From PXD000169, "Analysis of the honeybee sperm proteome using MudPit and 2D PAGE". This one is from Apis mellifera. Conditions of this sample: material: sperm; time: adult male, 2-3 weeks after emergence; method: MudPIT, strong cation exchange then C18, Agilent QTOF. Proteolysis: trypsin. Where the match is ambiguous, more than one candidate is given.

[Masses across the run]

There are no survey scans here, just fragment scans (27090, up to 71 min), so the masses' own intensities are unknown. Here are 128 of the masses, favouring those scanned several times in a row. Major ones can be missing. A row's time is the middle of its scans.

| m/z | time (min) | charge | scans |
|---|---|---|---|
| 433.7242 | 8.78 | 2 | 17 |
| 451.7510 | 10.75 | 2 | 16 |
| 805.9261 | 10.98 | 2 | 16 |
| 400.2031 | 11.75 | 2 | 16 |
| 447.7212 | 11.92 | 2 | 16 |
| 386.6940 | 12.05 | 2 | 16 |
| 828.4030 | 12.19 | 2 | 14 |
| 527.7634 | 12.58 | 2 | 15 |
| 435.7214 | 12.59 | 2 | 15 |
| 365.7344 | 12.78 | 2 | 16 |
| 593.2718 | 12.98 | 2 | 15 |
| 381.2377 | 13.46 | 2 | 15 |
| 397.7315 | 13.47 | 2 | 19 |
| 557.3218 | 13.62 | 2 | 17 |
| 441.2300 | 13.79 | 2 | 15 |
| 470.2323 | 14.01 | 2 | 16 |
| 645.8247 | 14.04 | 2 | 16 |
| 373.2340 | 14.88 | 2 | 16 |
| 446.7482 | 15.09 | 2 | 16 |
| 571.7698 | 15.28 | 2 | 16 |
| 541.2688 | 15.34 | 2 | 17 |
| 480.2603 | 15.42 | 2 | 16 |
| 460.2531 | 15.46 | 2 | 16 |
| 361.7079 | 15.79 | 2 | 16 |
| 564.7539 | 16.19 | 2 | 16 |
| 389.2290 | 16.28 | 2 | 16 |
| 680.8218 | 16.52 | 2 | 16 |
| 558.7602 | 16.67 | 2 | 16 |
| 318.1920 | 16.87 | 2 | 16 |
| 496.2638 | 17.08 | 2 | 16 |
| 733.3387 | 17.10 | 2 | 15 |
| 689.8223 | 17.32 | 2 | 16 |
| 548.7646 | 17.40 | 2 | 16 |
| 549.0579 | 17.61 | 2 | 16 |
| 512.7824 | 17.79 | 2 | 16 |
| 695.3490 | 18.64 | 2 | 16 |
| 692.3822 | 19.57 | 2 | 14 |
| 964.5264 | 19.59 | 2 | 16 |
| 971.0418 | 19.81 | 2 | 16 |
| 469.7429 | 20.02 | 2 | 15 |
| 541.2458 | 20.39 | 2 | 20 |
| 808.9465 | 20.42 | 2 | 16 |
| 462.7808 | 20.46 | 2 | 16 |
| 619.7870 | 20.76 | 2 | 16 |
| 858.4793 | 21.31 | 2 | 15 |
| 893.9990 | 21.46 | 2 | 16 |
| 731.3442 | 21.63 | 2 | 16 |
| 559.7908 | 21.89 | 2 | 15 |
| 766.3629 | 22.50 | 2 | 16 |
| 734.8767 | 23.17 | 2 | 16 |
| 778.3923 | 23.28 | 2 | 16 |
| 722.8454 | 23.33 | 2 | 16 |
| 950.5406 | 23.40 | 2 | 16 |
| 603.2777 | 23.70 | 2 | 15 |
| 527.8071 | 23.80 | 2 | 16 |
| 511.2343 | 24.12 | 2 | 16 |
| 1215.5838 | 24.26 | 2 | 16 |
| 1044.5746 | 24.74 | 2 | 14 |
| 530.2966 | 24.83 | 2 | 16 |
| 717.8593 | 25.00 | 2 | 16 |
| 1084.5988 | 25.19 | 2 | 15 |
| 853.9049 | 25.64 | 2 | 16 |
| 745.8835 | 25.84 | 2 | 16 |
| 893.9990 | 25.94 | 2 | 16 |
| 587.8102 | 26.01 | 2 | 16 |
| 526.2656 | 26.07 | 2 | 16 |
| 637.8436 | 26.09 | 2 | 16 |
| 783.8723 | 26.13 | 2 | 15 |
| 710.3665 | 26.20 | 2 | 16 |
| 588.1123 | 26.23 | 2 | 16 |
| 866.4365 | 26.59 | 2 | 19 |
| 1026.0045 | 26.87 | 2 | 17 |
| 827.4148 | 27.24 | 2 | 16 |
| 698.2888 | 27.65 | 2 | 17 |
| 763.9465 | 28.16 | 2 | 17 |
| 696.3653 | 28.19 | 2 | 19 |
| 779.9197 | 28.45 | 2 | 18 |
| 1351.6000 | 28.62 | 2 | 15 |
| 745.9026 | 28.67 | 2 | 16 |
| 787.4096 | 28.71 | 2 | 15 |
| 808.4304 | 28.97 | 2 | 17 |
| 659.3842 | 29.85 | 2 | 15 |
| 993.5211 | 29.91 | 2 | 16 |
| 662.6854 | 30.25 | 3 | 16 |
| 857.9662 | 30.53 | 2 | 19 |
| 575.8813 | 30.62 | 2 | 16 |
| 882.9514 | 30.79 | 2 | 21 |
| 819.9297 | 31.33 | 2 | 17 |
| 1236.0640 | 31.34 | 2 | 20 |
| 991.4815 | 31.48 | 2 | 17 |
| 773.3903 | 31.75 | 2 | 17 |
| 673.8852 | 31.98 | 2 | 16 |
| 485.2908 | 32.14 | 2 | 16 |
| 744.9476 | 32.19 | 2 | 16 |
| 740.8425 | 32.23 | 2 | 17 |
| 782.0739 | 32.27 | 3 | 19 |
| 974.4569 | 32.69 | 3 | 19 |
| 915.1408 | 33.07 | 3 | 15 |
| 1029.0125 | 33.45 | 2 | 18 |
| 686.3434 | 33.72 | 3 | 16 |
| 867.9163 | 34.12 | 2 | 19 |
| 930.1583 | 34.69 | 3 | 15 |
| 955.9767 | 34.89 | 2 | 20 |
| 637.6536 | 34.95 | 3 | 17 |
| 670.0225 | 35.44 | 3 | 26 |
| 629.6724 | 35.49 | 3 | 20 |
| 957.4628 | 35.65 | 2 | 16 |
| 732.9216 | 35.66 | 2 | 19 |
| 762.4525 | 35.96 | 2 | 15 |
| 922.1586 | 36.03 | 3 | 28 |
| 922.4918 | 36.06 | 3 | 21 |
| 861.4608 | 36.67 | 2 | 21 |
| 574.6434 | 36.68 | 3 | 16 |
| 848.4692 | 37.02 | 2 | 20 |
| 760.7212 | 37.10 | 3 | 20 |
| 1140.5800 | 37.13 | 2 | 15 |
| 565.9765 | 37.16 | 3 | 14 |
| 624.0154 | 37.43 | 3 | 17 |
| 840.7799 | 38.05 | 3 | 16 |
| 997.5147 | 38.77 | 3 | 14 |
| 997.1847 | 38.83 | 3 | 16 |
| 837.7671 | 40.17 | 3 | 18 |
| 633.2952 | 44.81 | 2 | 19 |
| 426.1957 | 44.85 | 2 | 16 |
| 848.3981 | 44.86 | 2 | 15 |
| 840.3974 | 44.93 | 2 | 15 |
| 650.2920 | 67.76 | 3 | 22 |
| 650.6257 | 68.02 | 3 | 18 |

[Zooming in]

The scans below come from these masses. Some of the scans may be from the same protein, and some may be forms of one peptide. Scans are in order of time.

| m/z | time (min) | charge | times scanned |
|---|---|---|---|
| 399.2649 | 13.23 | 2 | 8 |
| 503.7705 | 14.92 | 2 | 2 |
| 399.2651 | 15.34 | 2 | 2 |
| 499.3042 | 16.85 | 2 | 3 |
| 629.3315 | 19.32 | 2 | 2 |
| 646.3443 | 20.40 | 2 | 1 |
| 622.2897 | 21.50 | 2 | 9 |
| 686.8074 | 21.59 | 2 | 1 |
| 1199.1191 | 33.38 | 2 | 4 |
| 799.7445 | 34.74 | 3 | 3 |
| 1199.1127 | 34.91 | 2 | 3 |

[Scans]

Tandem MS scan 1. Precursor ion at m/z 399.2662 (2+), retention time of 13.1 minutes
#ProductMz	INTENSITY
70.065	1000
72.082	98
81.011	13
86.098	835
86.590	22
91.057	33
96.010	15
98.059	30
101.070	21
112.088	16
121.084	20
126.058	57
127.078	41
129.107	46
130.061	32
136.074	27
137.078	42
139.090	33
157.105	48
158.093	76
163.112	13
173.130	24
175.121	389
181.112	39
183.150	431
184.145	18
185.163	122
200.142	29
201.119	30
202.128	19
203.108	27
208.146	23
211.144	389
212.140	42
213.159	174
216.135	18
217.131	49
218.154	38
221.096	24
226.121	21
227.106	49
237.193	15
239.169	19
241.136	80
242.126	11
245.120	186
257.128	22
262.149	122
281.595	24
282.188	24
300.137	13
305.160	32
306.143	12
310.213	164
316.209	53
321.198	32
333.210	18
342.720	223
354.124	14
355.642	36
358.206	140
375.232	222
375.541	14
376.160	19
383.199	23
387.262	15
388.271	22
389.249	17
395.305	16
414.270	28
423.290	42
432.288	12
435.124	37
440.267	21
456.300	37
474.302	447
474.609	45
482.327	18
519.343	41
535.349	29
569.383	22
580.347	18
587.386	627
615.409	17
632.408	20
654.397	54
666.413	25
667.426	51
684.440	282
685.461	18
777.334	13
Ranked matches:
- IPLVLSR | 0.99
Ions assigned:
imm(P)	70.065
imm(V)	72.082
imm(L/I)	86.098
imm(R-NH3)	112.088
y1-H2O+	157.105
y1-NH3+	158.093
int. LS-CO	173.130
y1+	175.121
a2+	183.150
int. LV-CO	185.163
int. LS	201.119
b2+	211.144
int. LV	213.159
y2-NH3+	245.120
y2+	262.149
int. PLV	310.213
y6++	342.720
y3-NH3+	358.206
y3+	375.232
a4+	395.305
b4+	423.290
y4-H2O+	456.300
y4+	474.302
y5-H2O+	569.383
y5+	587.386
y6-H2O+	666.413
y6-NH3+	667.426
y6+	684.440

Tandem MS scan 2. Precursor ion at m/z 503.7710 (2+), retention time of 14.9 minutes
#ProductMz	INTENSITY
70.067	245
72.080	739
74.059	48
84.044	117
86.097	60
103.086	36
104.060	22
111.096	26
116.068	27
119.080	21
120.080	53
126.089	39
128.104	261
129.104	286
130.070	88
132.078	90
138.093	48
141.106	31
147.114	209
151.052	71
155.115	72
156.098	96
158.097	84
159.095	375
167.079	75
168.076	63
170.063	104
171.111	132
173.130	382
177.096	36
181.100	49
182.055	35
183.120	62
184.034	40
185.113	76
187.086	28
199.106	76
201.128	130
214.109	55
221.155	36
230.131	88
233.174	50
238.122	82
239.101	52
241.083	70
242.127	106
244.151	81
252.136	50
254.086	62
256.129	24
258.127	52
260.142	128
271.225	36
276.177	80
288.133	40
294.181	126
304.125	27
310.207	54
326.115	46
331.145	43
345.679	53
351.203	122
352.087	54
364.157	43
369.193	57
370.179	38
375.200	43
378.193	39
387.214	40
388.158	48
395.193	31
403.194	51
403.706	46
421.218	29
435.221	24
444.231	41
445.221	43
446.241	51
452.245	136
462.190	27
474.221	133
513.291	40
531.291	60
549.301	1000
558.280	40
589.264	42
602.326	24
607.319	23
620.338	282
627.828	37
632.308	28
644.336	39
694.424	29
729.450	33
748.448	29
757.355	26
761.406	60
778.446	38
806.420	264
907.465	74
Ranked matches:
- VTWAPTGFK | 0.99
Ions assigned:
imm(P)	70.067
imm(V)	72.080
imm(T)	74.059
imm(F)	120.080
y1-H2O+	129.104
y1+	147.114
int. PT-CO	171.111
a2+	173.130
int. PT-H2O	181.100
int. PT	199.106
b2+	201.128
int. WA-CO	230.131
int. PTG-H2O	238.122
int. PTG	256.129
int. WA	258.127
int. TW-CO	260.142
int. TW	288.133
y2+	294.181
y3+	351.203
b3-H2O+	369.193
b3+	387.214
y7-NH3++	395.193
int. PTGF	403.194
y7++	403.706
y4-NH3+	435.221
y8-H2O++	445.221
y4+	452.245
y5-H2O+	531.291
y5+	549.301
y6-H2O+	602.326
y6+	620.338
y7+	806.420
y8+	907.465

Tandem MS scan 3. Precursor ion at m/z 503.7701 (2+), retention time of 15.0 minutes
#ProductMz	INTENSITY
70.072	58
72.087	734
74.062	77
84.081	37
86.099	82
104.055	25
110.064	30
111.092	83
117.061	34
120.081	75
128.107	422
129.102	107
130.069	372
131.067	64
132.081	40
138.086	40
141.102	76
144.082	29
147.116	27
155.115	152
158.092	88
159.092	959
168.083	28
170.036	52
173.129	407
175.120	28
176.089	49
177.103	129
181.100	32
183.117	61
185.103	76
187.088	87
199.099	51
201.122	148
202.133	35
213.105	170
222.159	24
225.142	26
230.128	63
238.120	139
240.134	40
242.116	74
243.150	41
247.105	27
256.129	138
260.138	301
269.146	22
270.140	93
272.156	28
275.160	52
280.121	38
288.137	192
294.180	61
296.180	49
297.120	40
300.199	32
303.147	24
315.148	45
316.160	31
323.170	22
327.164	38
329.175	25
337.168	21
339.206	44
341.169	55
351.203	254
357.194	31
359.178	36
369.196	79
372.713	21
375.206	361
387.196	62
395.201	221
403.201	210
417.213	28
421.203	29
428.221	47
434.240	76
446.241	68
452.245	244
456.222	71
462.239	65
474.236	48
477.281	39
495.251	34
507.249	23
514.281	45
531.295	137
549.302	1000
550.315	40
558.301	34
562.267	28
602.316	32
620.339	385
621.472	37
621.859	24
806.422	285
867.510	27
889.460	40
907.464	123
Same precursor as scan 2 and at about the same time. The peaks in common include scan 2's y1+, y2+, y3+, y4+, y5+, y6+, y7+ and y8+.
Ranked matches:
- VTWAPTGFK | 0.99
Ions assigned:
imm(T)	74.062
imm(K-NH3)	84.081
imm(F)	120.081
y1-H2O+	129.102
y1+	147.116
imm(W)	159.092
a2+	173.129
b2-H2O+	183.117
b2+	201.122
int. PTG-H2O	238.120
int. PTG	256.129
int. TW-CO	260.138
int. APT	270.140
y5++	275.160
int. TW	288.137
y2+	294.180
int. APTG	327.164
y3+	351.203
b3-H2O+	369.196
b3+	387.196
y7-NH3++	395.201
int. PTGF	403.201
y4-H2O+	434.240
y4+	452.245
int. TWAP	456.222
precursor-NH3++	495.251
y5-H2O+	531.295
y5+	549.302
y5+ M+1	550.315
y6-H2O+	602.316
y6+	620.339
y7+	806.422
y8-H2O+	889.460
y8+	907.464

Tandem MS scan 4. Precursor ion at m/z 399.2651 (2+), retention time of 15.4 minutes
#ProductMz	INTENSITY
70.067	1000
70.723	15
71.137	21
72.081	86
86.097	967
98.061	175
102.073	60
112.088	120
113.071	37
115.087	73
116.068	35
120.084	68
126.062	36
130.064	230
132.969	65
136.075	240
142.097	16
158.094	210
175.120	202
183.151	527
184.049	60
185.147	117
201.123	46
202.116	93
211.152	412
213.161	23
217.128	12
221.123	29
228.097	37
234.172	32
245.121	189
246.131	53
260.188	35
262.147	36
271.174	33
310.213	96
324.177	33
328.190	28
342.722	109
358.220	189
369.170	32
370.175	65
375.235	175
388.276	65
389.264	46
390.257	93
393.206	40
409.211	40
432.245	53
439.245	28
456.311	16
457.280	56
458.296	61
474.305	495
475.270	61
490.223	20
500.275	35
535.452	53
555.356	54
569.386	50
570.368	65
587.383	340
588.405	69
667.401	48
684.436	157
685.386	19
The same precursor as scan 1, but 2 min later. Recurring here: scan 1's y1+, y2+, y3+, y4+, y5+, y6+ and y6++.
Ranked matches:
- IPLVLSR | 0.99
Ions assigned:
imm(P)	70.067
imm(V)	72.081
imm(L/I)	86.097
imm(R-NH3)	112.088
y1-NH3+	158.094
y1+	175.120
a2+	183.151
int. LS	201.123
int. LV	213.161
y2-NH3+	245.121
y2+	262.147
int. PLV	310.213
y6++	342.722
y3-NH3+	358.220
y3+	375.235
precursor-H2O++	390.257
y4-NH3+	457.280
y4+	474.305
y5-H2O+	569.386
y5-NH3+	570.368
y5+	587.383
y6-NH3+	667.401
y6+	684.436

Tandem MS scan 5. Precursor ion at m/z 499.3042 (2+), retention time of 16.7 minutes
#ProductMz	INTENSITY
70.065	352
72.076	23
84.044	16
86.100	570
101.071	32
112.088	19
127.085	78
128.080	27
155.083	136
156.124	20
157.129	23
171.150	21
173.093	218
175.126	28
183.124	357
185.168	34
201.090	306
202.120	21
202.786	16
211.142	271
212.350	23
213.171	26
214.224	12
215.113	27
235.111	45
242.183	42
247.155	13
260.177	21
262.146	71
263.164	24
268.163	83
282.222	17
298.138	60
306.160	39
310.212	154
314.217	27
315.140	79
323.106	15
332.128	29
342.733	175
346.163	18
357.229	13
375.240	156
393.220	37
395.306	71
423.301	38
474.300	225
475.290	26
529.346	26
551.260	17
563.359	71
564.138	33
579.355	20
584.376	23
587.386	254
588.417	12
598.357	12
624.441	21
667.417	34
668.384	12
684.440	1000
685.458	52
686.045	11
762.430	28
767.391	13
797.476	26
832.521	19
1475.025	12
Compared with scan 1, the neutral mass is about 200.08 Da heavier. Shared peaks include scan 1's y2+, y3+, y4+, y5+ and y6+.
Ranked matches:
- EAIPLVLSR | 0.99
Ions assigned:
imm(P)	70.065
imm(E-H2O)	84.044
imm(R-NH3)	112.088
a2+	173.093
b2+	201.090
int. IP	211.142
y2+	262.146
int. PLV	310.212
y6++	342.733
y3-H2O+	357.229
y3+	375.240
b4-H2O+	393.220
int. IPLV	423.301
y4+	474.300
y5+	587.386
y6-NH3+	667.417
y6+	684.440

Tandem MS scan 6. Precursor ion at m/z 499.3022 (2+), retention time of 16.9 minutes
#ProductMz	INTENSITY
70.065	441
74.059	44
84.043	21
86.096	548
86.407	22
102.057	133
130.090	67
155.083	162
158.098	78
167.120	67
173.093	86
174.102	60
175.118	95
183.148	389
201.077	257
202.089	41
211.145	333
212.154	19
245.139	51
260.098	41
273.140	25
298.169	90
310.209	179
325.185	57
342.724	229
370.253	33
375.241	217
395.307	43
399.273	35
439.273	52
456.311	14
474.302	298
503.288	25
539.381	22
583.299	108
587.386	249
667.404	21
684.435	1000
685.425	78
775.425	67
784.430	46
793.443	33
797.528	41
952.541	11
Same precursor as scan 5 and at about the same time. Recurring here: scan 5's y3+, y4+, y5+, y6+ and y6++.
Ranked matches:
- EAIPLVLSR | 0.99
Ions assigned:
imm(P)	70.065
imm(E-H2O)	84.043
imm(L/I)	86.096
a1+	102.057
a2+	173.093
y1+	175.118
int. IP-CO	183.148
int. IP	211.145
int. PLV	310.209
y6++	342.724
y3+	375.241
y7++	399.273
y4+	474.302
y5+	587.386
y6-NH3+	667.404
y6+	684.435
y7+	797.528

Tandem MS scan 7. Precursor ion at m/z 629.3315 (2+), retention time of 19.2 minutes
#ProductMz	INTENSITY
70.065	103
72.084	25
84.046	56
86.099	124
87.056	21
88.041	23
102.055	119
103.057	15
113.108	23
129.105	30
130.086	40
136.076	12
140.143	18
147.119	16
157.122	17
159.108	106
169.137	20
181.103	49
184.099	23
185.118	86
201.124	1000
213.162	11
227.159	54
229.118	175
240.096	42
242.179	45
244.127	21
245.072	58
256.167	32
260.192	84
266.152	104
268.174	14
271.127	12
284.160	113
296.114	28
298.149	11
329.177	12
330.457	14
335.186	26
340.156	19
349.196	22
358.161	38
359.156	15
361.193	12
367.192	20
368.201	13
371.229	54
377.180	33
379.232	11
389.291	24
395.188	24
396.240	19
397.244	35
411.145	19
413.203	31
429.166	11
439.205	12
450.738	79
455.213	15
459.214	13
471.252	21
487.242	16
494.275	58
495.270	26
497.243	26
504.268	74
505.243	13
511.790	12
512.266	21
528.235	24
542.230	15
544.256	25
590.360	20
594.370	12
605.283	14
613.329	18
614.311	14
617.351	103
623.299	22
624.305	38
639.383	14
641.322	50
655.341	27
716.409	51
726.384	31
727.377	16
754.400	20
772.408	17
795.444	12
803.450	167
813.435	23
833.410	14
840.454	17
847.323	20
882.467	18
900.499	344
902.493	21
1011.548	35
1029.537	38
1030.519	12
Ranked matches:
- DLEPSVIDEIK | 0.99
Ions assigned:
imm(P)	70.065
imm(E-H2O)	84.046
a1+	88.041
imm(E)	102.055
imm(E) M+1	103.057
y1-H2O+	129.105
y1-NH3+	130.086
a2+	201.124
int. VI	213.162
b2+	229.118
int. DE	245.072
y2+	260.192
int. PSV-H2O	266.152
int. PSV	284.160
b3-H2O+	340.156
b3+	358.161
y3-H2O+	371.229
int. PSVI	397.244
int. EPSV	413.203
b4+	455.213
y4-NH3+	487.242
y4+	504.268
int. PSVID	512.266
y5+	617.351
b6-H2O+	623.299
b6+	641.322
y6+	716.409
b7+	754.400
y7+	803.450
y8+	900.499
y9-H2O+	1011.548
y9+	1029.537

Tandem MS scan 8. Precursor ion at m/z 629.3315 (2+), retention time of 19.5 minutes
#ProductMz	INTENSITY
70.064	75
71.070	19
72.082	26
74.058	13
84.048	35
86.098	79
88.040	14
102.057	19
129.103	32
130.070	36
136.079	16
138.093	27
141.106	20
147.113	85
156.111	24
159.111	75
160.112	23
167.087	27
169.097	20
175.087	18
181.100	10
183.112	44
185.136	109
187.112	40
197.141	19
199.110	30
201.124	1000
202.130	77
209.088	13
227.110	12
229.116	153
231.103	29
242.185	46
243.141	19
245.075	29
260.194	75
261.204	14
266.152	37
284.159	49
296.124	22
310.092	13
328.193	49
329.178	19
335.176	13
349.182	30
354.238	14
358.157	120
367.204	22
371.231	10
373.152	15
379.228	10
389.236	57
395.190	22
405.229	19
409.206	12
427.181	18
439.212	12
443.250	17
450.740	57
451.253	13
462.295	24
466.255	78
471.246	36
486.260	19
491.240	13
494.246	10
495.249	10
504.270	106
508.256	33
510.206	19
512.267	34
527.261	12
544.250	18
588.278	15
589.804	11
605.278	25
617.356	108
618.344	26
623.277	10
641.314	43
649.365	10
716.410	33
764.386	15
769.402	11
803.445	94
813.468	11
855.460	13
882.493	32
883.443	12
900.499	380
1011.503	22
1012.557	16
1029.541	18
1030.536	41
Same precursor as scan 7 and at about the same time. Recurring here: that scan's b6+, y2+, y4+, y5+, y6+, y7+, y8+ and y9+.
Ranked matches:
- DLEPSVIDEIK | 0.99
Ions assigned:
imm(P)	70.064
imm(V)	72.082
imm(L/I)	86.098
a1+	88.040
imm(E)	102.057
y1-H2O+	129.103
y1+	147.113
a2+	201.124
a2+ M+1	202.130
b2+	229.116
y2-H2O+	242.185
int. DE	245.075
y2+	260.194
int. PSV-H2O	266.152
int. PSV	284.159
b3+	358.157
y3-H2O+	371.231
y3+	389.236
y8++	450.740
int. IDEI	471.246
y4-H2O+	486.260
y4+	504.270
int. PSVID	512.267
y5+	617.356
b6+	641.314
y6+	716.410
y7+	803.445
y8-H2O+	882.493
y8+	900.499
y9-H2O+	1011.503
y9+	1029.541

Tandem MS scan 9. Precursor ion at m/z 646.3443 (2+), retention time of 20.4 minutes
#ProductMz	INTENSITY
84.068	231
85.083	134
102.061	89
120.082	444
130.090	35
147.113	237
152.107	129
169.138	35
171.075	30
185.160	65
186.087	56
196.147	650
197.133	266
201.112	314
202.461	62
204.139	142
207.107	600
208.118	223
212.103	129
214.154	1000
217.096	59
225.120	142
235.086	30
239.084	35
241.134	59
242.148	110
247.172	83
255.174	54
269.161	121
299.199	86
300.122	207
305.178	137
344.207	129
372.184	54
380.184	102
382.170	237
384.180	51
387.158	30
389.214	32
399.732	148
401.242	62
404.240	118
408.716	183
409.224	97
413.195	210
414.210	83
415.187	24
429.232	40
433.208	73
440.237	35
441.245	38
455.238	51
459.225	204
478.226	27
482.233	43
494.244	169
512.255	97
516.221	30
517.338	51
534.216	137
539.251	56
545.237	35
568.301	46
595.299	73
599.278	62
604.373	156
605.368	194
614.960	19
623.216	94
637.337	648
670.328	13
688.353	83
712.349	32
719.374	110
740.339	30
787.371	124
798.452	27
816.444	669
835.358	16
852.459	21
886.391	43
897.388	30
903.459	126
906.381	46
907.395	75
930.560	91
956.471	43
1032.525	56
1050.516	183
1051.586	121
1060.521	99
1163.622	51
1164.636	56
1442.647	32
Ranked matches:
- QLFSPDSLVTGK | 0.99
Ions assigned:
imm(F)	120.082
y1-NH3+	130.090
y1+	147.113
y2+	204.139
a2+	214.154
b2-NH3+	225.120
b2+	242.148
int. SPD	300.122
y3+	305.178
b3-NH3+	372.184
b3+	389.214
y8-H2O++	399.732
int. SLVT	401.242
y4+	404.240
y8++	408.716
y8++ M+1	409.224
int. PDSL	413.195
b4-NH3+	459.225
y5+	517.338
y6+	604.373
precursor-H2O++	637.337
b6-H2O+	670.328
b6+	688.353
y7+	719.374
y8-H2O+	798.452
y8+	816.444
y9+	903.459
y10-H2O+	1032.525
y10+	1050.516
y11+	1163.622
y11+ M+1	1164.636

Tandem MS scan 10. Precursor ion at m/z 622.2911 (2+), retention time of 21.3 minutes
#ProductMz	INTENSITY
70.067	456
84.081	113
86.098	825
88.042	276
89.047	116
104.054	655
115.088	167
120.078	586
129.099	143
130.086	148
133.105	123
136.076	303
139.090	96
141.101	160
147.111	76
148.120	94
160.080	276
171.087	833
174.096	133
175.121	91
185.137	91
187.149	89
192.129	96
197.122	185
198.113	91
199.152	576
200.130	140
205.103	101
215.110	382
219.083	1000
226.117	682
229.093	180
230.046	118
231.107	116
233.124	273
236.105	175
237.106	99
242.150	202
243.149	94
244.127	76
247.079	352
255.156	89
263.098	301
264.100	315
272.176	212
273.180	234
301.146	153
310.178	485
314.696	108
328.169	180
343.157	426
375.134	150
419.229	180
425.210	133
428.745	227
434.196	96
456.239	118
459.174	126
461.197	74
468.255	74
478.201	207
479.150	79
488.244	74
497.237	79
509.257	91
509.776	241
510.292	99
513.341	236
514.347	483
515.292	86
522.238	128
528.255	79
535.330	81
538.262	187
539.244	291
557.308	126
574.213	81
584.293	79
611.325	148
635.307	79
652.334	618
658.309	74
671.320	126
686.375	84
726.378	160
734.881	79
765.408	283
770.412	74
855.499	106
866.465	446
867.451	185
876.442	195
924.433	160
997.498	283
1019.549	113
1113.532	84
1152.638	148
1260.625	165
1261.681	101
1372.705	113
Ranked matches:
- DMMTLINDYK | 0.99
Ions assigned:
imm(K-NH3)	84.081
imm(L/I)	86.098
a1+	88.042
imm(M)	104.054
y1-H2O+	129.099
y1-NH3+	130.086
imm(Y)	136.076
y1+	147.111
a2+	219.083
b2+	247.079
y2+	310.178
int. IND	343.157
y3+	425.210
int. LIND	456.239
b4+	479.150
y4-NH3+	522.238
y4+	539.244
y5-NH3+	635.307
y5+	652.334
y6+	765.408
y7+	866.465
y8+	997.498

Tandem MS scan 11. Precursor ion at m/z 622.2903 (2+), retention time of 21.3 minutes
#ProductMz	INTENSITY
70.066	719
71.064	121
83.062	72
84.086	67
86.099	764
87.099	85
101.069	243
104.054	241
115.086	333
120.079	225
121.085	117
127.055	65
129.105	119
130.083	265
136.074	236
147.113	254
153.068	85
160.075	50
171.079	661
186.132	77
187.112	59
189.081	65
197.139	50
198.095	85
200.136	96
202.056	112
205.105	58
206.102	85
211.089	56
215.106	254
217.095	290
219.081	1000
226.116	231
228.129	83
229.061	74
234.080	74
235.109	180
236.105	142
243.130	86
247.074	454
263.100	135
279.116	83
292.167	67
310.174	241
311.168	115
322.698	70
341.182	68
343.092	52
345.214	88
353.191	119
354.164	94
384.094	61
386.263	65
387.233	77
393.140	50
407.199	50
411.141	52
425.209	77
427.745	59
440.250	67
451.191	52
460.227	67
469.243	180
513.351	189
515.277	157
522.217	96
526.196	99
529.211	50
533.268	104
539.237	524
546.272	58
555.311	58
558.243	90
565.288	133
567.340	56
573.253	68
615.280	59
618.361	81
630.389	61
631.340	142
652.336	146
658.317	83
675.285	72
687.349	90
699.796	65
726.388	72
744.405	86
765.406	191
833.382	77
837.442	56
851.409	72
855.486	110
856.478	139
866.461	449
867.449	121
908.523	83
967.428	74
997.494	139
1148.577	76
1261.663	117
The same precursor as scan 10 and at about the same time. The peaks in common include that scan's y1+, y2+, y3+, y4+, y5+, y6+, y7+ and y8+.
Ranked matches:
- DMMTLINDYK | 0.99
Ions assigned:
imm(L/I)	86.099
imm(M)	104.054
y1-H2O+	129.105
y1-NH3+	130.083
imm(Y)	136.074
y1+	147.113
a2+	219.081
b2-H2O+	229.061
b2+	247.074
y2-H2O+	292.167
y2+	310.174
int. NDY	393.140
y3-H2O+	407.199
y3+	425.209
y4-NH3+	522.217
y4+	539.237
y5+	652.336
y6+	765.406
y7+	866.461
y8+	997.494

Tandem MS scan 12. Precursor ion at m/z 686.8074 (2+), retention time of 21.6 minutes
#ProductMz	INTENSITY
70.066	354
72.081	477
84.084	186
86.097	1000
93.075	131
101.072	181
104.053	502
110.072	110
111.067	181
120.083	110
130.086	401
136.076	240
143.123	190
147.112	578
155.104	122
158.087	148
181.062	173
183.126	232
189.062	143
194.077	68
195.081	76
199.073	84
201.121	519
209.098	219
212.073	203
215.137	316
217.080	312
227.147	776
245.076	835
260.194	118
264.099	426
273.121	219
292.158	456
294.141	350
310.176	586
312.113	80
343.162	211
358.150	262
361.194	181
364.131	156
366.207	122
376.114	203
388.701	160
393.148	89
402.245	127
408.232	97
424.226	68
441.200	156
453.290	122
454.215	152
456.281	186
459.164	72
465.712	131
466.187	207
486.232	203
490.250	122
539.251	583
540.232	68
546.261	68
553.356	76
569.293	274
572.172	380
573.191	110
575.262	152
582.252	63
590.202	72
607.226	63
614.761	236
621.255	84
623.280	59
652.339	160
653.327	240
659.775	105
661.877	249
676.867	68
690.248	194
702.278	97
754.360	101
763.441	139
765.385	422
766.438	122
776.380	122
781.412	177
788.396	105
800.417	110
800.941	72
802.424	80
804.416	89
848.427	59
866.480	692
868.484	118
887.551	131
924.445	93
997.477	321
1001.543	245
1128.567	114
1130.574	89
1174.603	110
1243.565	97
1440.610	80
Against scan 10, the neutral mass is about 129.03 Da heavier. The peaks in common include scan 10's y1+, y2+, y4+, y5+, y7+ and y8+. Shifted by that mass: scan 10's b2+ to 376.114 (b3+ here).
Ranked matches:
- EDMMTLINDYK | 0.99
Ions assigned:
imm(L/I)	86.097
imm(M)	104.053
y1-NH3+	130.086
imm(Y)	136.076
y1+	147.112
a2+	217.080
b2+	245.076
y2+	310.176
int. IND	343.162
int. MMT	364.131
b3+	376.114
y8-H2O++	490.250
y4+	539.251
b5-H2O+	590.202
y5+	652.339
y6+	765.385
y7-H2O+	848.427
y7+	866.480
y8+	997.477
y9+	1128.567
y10+	1243.565

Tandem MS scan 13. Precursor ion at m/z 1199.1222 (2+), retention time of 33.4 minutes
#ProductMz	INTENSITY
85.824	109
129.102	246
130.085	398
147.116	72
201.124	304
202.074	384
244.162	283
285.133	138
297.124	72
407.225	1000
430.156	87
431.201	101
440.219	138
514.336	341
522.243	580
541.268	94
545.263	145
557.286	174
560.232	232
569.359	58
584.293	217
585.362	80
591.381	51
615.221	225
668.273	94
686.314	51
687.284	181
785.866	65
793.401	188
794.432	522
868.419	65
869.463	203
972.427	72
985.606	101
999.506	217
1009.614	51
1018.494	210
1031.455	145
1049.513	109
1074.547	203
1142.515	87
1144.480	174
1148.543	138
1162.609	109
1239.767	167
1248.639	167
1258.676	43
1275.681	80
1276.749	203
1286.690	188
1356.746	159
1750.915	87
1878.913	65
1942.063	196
Ranked matches:
- SISGGTGSGFASLLLQQLSADYPK | 0.90
Ions assigned:
y1-H2O+	129.102
y1-NH3+	130.085
b2+	201.124
y2+	244.162
y3+	407.225
y4+	522.243
b9-H2O+	686.314
y7+	793.401
y20-NH3++	1018.494
y9+	1049.513
y10+	1162.609
y11+	1275.681
y16+	1750.915

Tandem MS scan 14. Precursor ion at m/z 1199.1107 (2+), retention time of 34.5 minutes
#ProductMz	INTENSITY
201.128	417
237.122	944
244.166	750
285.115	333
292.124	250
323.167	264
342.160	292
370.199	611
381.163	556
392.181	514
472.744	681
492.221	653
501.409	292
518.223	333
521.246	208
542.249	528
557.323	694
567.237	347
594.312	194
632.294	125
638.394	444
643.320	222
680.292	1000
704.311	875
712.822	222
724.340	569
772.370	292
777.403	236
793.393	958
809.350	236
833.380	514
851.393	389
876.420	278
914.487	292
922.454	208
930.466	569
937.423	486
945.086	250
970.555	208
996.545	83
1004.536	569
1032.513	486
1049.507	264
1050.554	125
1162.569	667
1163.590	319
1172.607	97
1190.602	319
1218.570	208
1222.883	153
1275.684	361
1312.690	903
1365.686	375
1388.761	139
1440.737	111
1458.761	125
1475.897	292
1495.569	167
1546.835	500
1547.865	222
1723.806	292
The same precursor as scan 13. Shared peaks include scan 13's b2+, y2+, y7+, y9+ and y11+.
Ranked matches:
- SISGGTGSGFASLLLQQLSADYPK | 0.90
Ions assigned:
b2+	201.128
y2+	244.166
int. SGF	292.124
int. LQQ	370.199
b7-H2O+	542.249
b9+	704.311
y7+	793.393
b10-H2O+	833.380
b10+	851.393
b11+	922.454
y9-NH3+	1032.513
y9+	1049.507
y10+	1162.569
y10+ M+1	1163.590
precursor-NH3++	1190.602
y11+	1275.684
y12+	1388.761
b16-H2O+	1458.761
y14+	1546.835

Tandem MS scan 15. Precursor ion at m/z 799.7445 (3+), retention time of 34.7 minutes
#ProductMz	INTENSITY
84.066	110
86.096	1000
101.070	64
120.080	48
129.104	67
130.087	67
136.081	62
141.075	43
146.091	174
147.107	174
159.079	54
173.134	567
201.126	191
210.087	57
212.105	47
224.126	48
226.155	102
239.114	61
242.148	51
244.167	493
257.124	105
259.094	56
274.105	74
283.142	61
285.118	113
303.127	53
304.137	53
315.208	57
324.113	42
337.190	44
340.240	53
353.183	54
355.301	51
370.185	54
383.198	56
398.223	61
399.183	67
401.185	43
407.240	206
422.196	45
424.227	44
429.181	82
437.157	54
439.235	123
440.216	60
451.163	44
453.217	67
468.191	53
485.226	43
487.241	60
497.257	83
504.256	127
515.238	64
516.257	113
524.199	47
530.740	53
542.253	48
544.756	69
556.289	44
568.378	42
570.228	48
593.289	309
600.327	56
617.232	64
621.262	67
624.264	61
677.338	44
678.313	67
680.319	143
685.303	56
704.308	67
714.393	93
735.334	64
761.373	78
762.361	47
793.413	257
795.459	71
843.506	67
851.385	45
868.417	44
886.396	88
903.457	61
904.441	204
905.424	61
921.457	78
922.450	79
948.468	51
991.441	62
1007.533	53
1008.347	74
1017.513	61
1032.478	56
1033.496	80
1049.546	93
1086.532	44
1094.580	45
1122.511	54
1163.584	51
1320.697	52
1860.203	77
Same neutral mass as scan 14, in a different charge state and at about the same time. Shared peaks include scan 14's b2+, b9+, b10+, b11+ and y2+.
Ranked matches:
- SISGGTGSGFASLLLQQLSADYPK | 0.99
Ions assigned:
imm(L/I)	86.096
imm(Q)	101.070
imm(F)	120.080
y1-H2O+	129.104
y1-NH3+	130.087
y1+	147.107
int. GT	159.079
a2+	173.134
b2+	201.126
y2-H2O+	226.155
int. LQ	242.148
y2+	244.167
int. QQ	257.124
int. SAD	274.105
int. SGGT	303.127
y3+	407.240
b6-H2O+	485.226
y4-H2O+	504.256
y9-H2O++	516.257
b7-H2O+	542.253
y5+	593.289
y6+	680.319
b9+	704.308
y7+	793.413
b10+	851.385
y8-H2O+	903.457
b11-H2O+	904.441
y8+	921.457
b11+	922.450
b12-H2O+	991.441
y9-NH3+	1032.478
y9+	1049.546
b13+	1122.511

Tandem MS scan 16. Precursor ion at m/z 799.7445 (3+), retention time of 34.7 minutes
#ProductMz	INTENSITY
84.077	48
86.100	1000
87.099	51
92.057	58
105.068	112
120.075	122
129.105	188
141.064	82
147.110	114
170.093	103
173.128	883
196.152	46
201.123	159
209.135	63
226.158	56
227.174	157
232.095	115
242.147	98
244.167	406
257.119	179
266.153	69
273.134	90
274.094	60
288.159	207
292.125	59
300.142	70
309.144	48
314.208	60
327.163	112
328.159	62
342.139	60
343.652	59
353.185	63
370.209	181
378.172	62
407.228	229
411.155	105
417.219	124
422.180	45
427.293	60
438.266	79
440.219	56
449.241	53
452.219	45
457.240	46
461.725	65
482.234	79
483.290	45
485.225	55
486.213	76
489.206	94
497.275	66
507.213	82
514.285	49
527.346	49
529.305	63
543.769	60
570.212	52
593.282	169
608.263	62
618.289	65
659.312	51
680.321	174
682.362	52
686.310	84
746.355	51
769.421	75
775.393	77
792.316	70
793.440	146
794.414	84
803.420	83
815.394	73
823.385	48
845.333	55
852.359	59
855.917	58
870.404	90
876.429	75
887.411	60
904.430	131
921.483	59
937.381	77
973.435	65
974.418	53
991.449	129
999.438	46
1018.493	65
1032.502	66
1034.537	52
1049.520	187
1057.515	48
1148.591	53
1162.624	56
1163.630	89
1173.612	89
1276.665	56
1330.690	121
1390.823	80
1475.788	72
Same precursor as scan 15 and at about the same time. Recurring here: that scan's b2+, y1+, y2+, y5+ and y6+.
Ranked matches:
- SISGGTGSGFASLLLQQLSADYPK | 0.99
Ions assigned:
y1-H2O+	129.105
y1+	147.110
a2+	173.128
b2+	201.123
y2-H2O+	226.158
y2+	244.167
b3+	288.159
int. SGF	292.125
int. SLL	314.208
b4-H2O+	327.163
int. LQQ	370.209
y3+	407.228
int. SLLL	427.293
y8-H2O++	452.219
int. QQLS	457.240
int. LLQQ	483.290
b6-H2O+	485.225
y5+	593.282
y6+	680.321
b9-H2O+	686.310
y7-H2O+	775.393
y7+	793.440
b11-H2O+	904.430
y8+	921.483
b12-H2O+	991.449
y20-NH3++	1018.493
y9-NH3+	1032.502
y9+	1049.520
y10+	1162.624
b15-H2O+	1330.690
y13+	1475.788

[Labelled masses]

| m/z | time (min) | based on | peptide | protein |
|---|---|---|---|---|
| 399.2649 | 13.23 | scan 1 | IPLVLSR | Tubulin alpha chain (A0A7M7R4V4) |
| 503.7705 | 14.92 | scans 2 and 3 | VTWAPTGFK | Tubulin alpha chain (A0A7M7R4V4) |
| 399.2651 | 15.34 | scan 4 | IPLVLSR | Tubulin alpha chain (A0A7M7R4V4) |
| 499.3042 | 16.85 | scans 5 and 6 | EAIPLVLSR | Tubulin alpha chain (A0A7M7R4V4) |
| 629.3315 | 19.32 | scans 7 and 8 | DLEPSVIDEIK | Tubulin alpha chain (A0A7M7R4V4) |
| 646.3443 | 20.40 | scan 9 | QLFSPDSLVTGK | Tubulin alpha chain (A0A7M7R4V4) |
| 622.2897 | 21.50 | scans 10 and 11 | DMMTLINDYK | Tubulin alpha chain (A0A7M7R4V4) |
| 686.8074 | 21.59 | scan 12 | EDMMTLINDYK | Tubulin alpha chain (A0A7M7R4V4) |
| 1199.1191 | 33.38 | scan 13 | SISGGTGSGFASLLLQQLSADYPK | Tubulin alpha chain (A0A7M7R4V4) |
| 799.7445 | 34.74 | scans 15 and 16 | SISGGTGSGFASLLLQQLSADYPK | Tubulin alpha chain (A0A7M7R4V4) |
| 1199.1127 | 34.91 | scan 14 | SISGGTGSGFASLLLQQLSADYPK | Tubulin alpha chain (A0A7M7R4V4) |

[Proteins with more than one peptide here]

- Scans 1, 2, 3, 4, 5, 6, 7, 8, 9, 10, 11, 12, 13, 14, 15 and 16: 8 peptides of Tubulin alpha chain (410614, A0A7M7R4V4). These scans cover residues 70-80, 86-97, 114-122, 141-164, 345-353 and 424-434 of its 438 residues.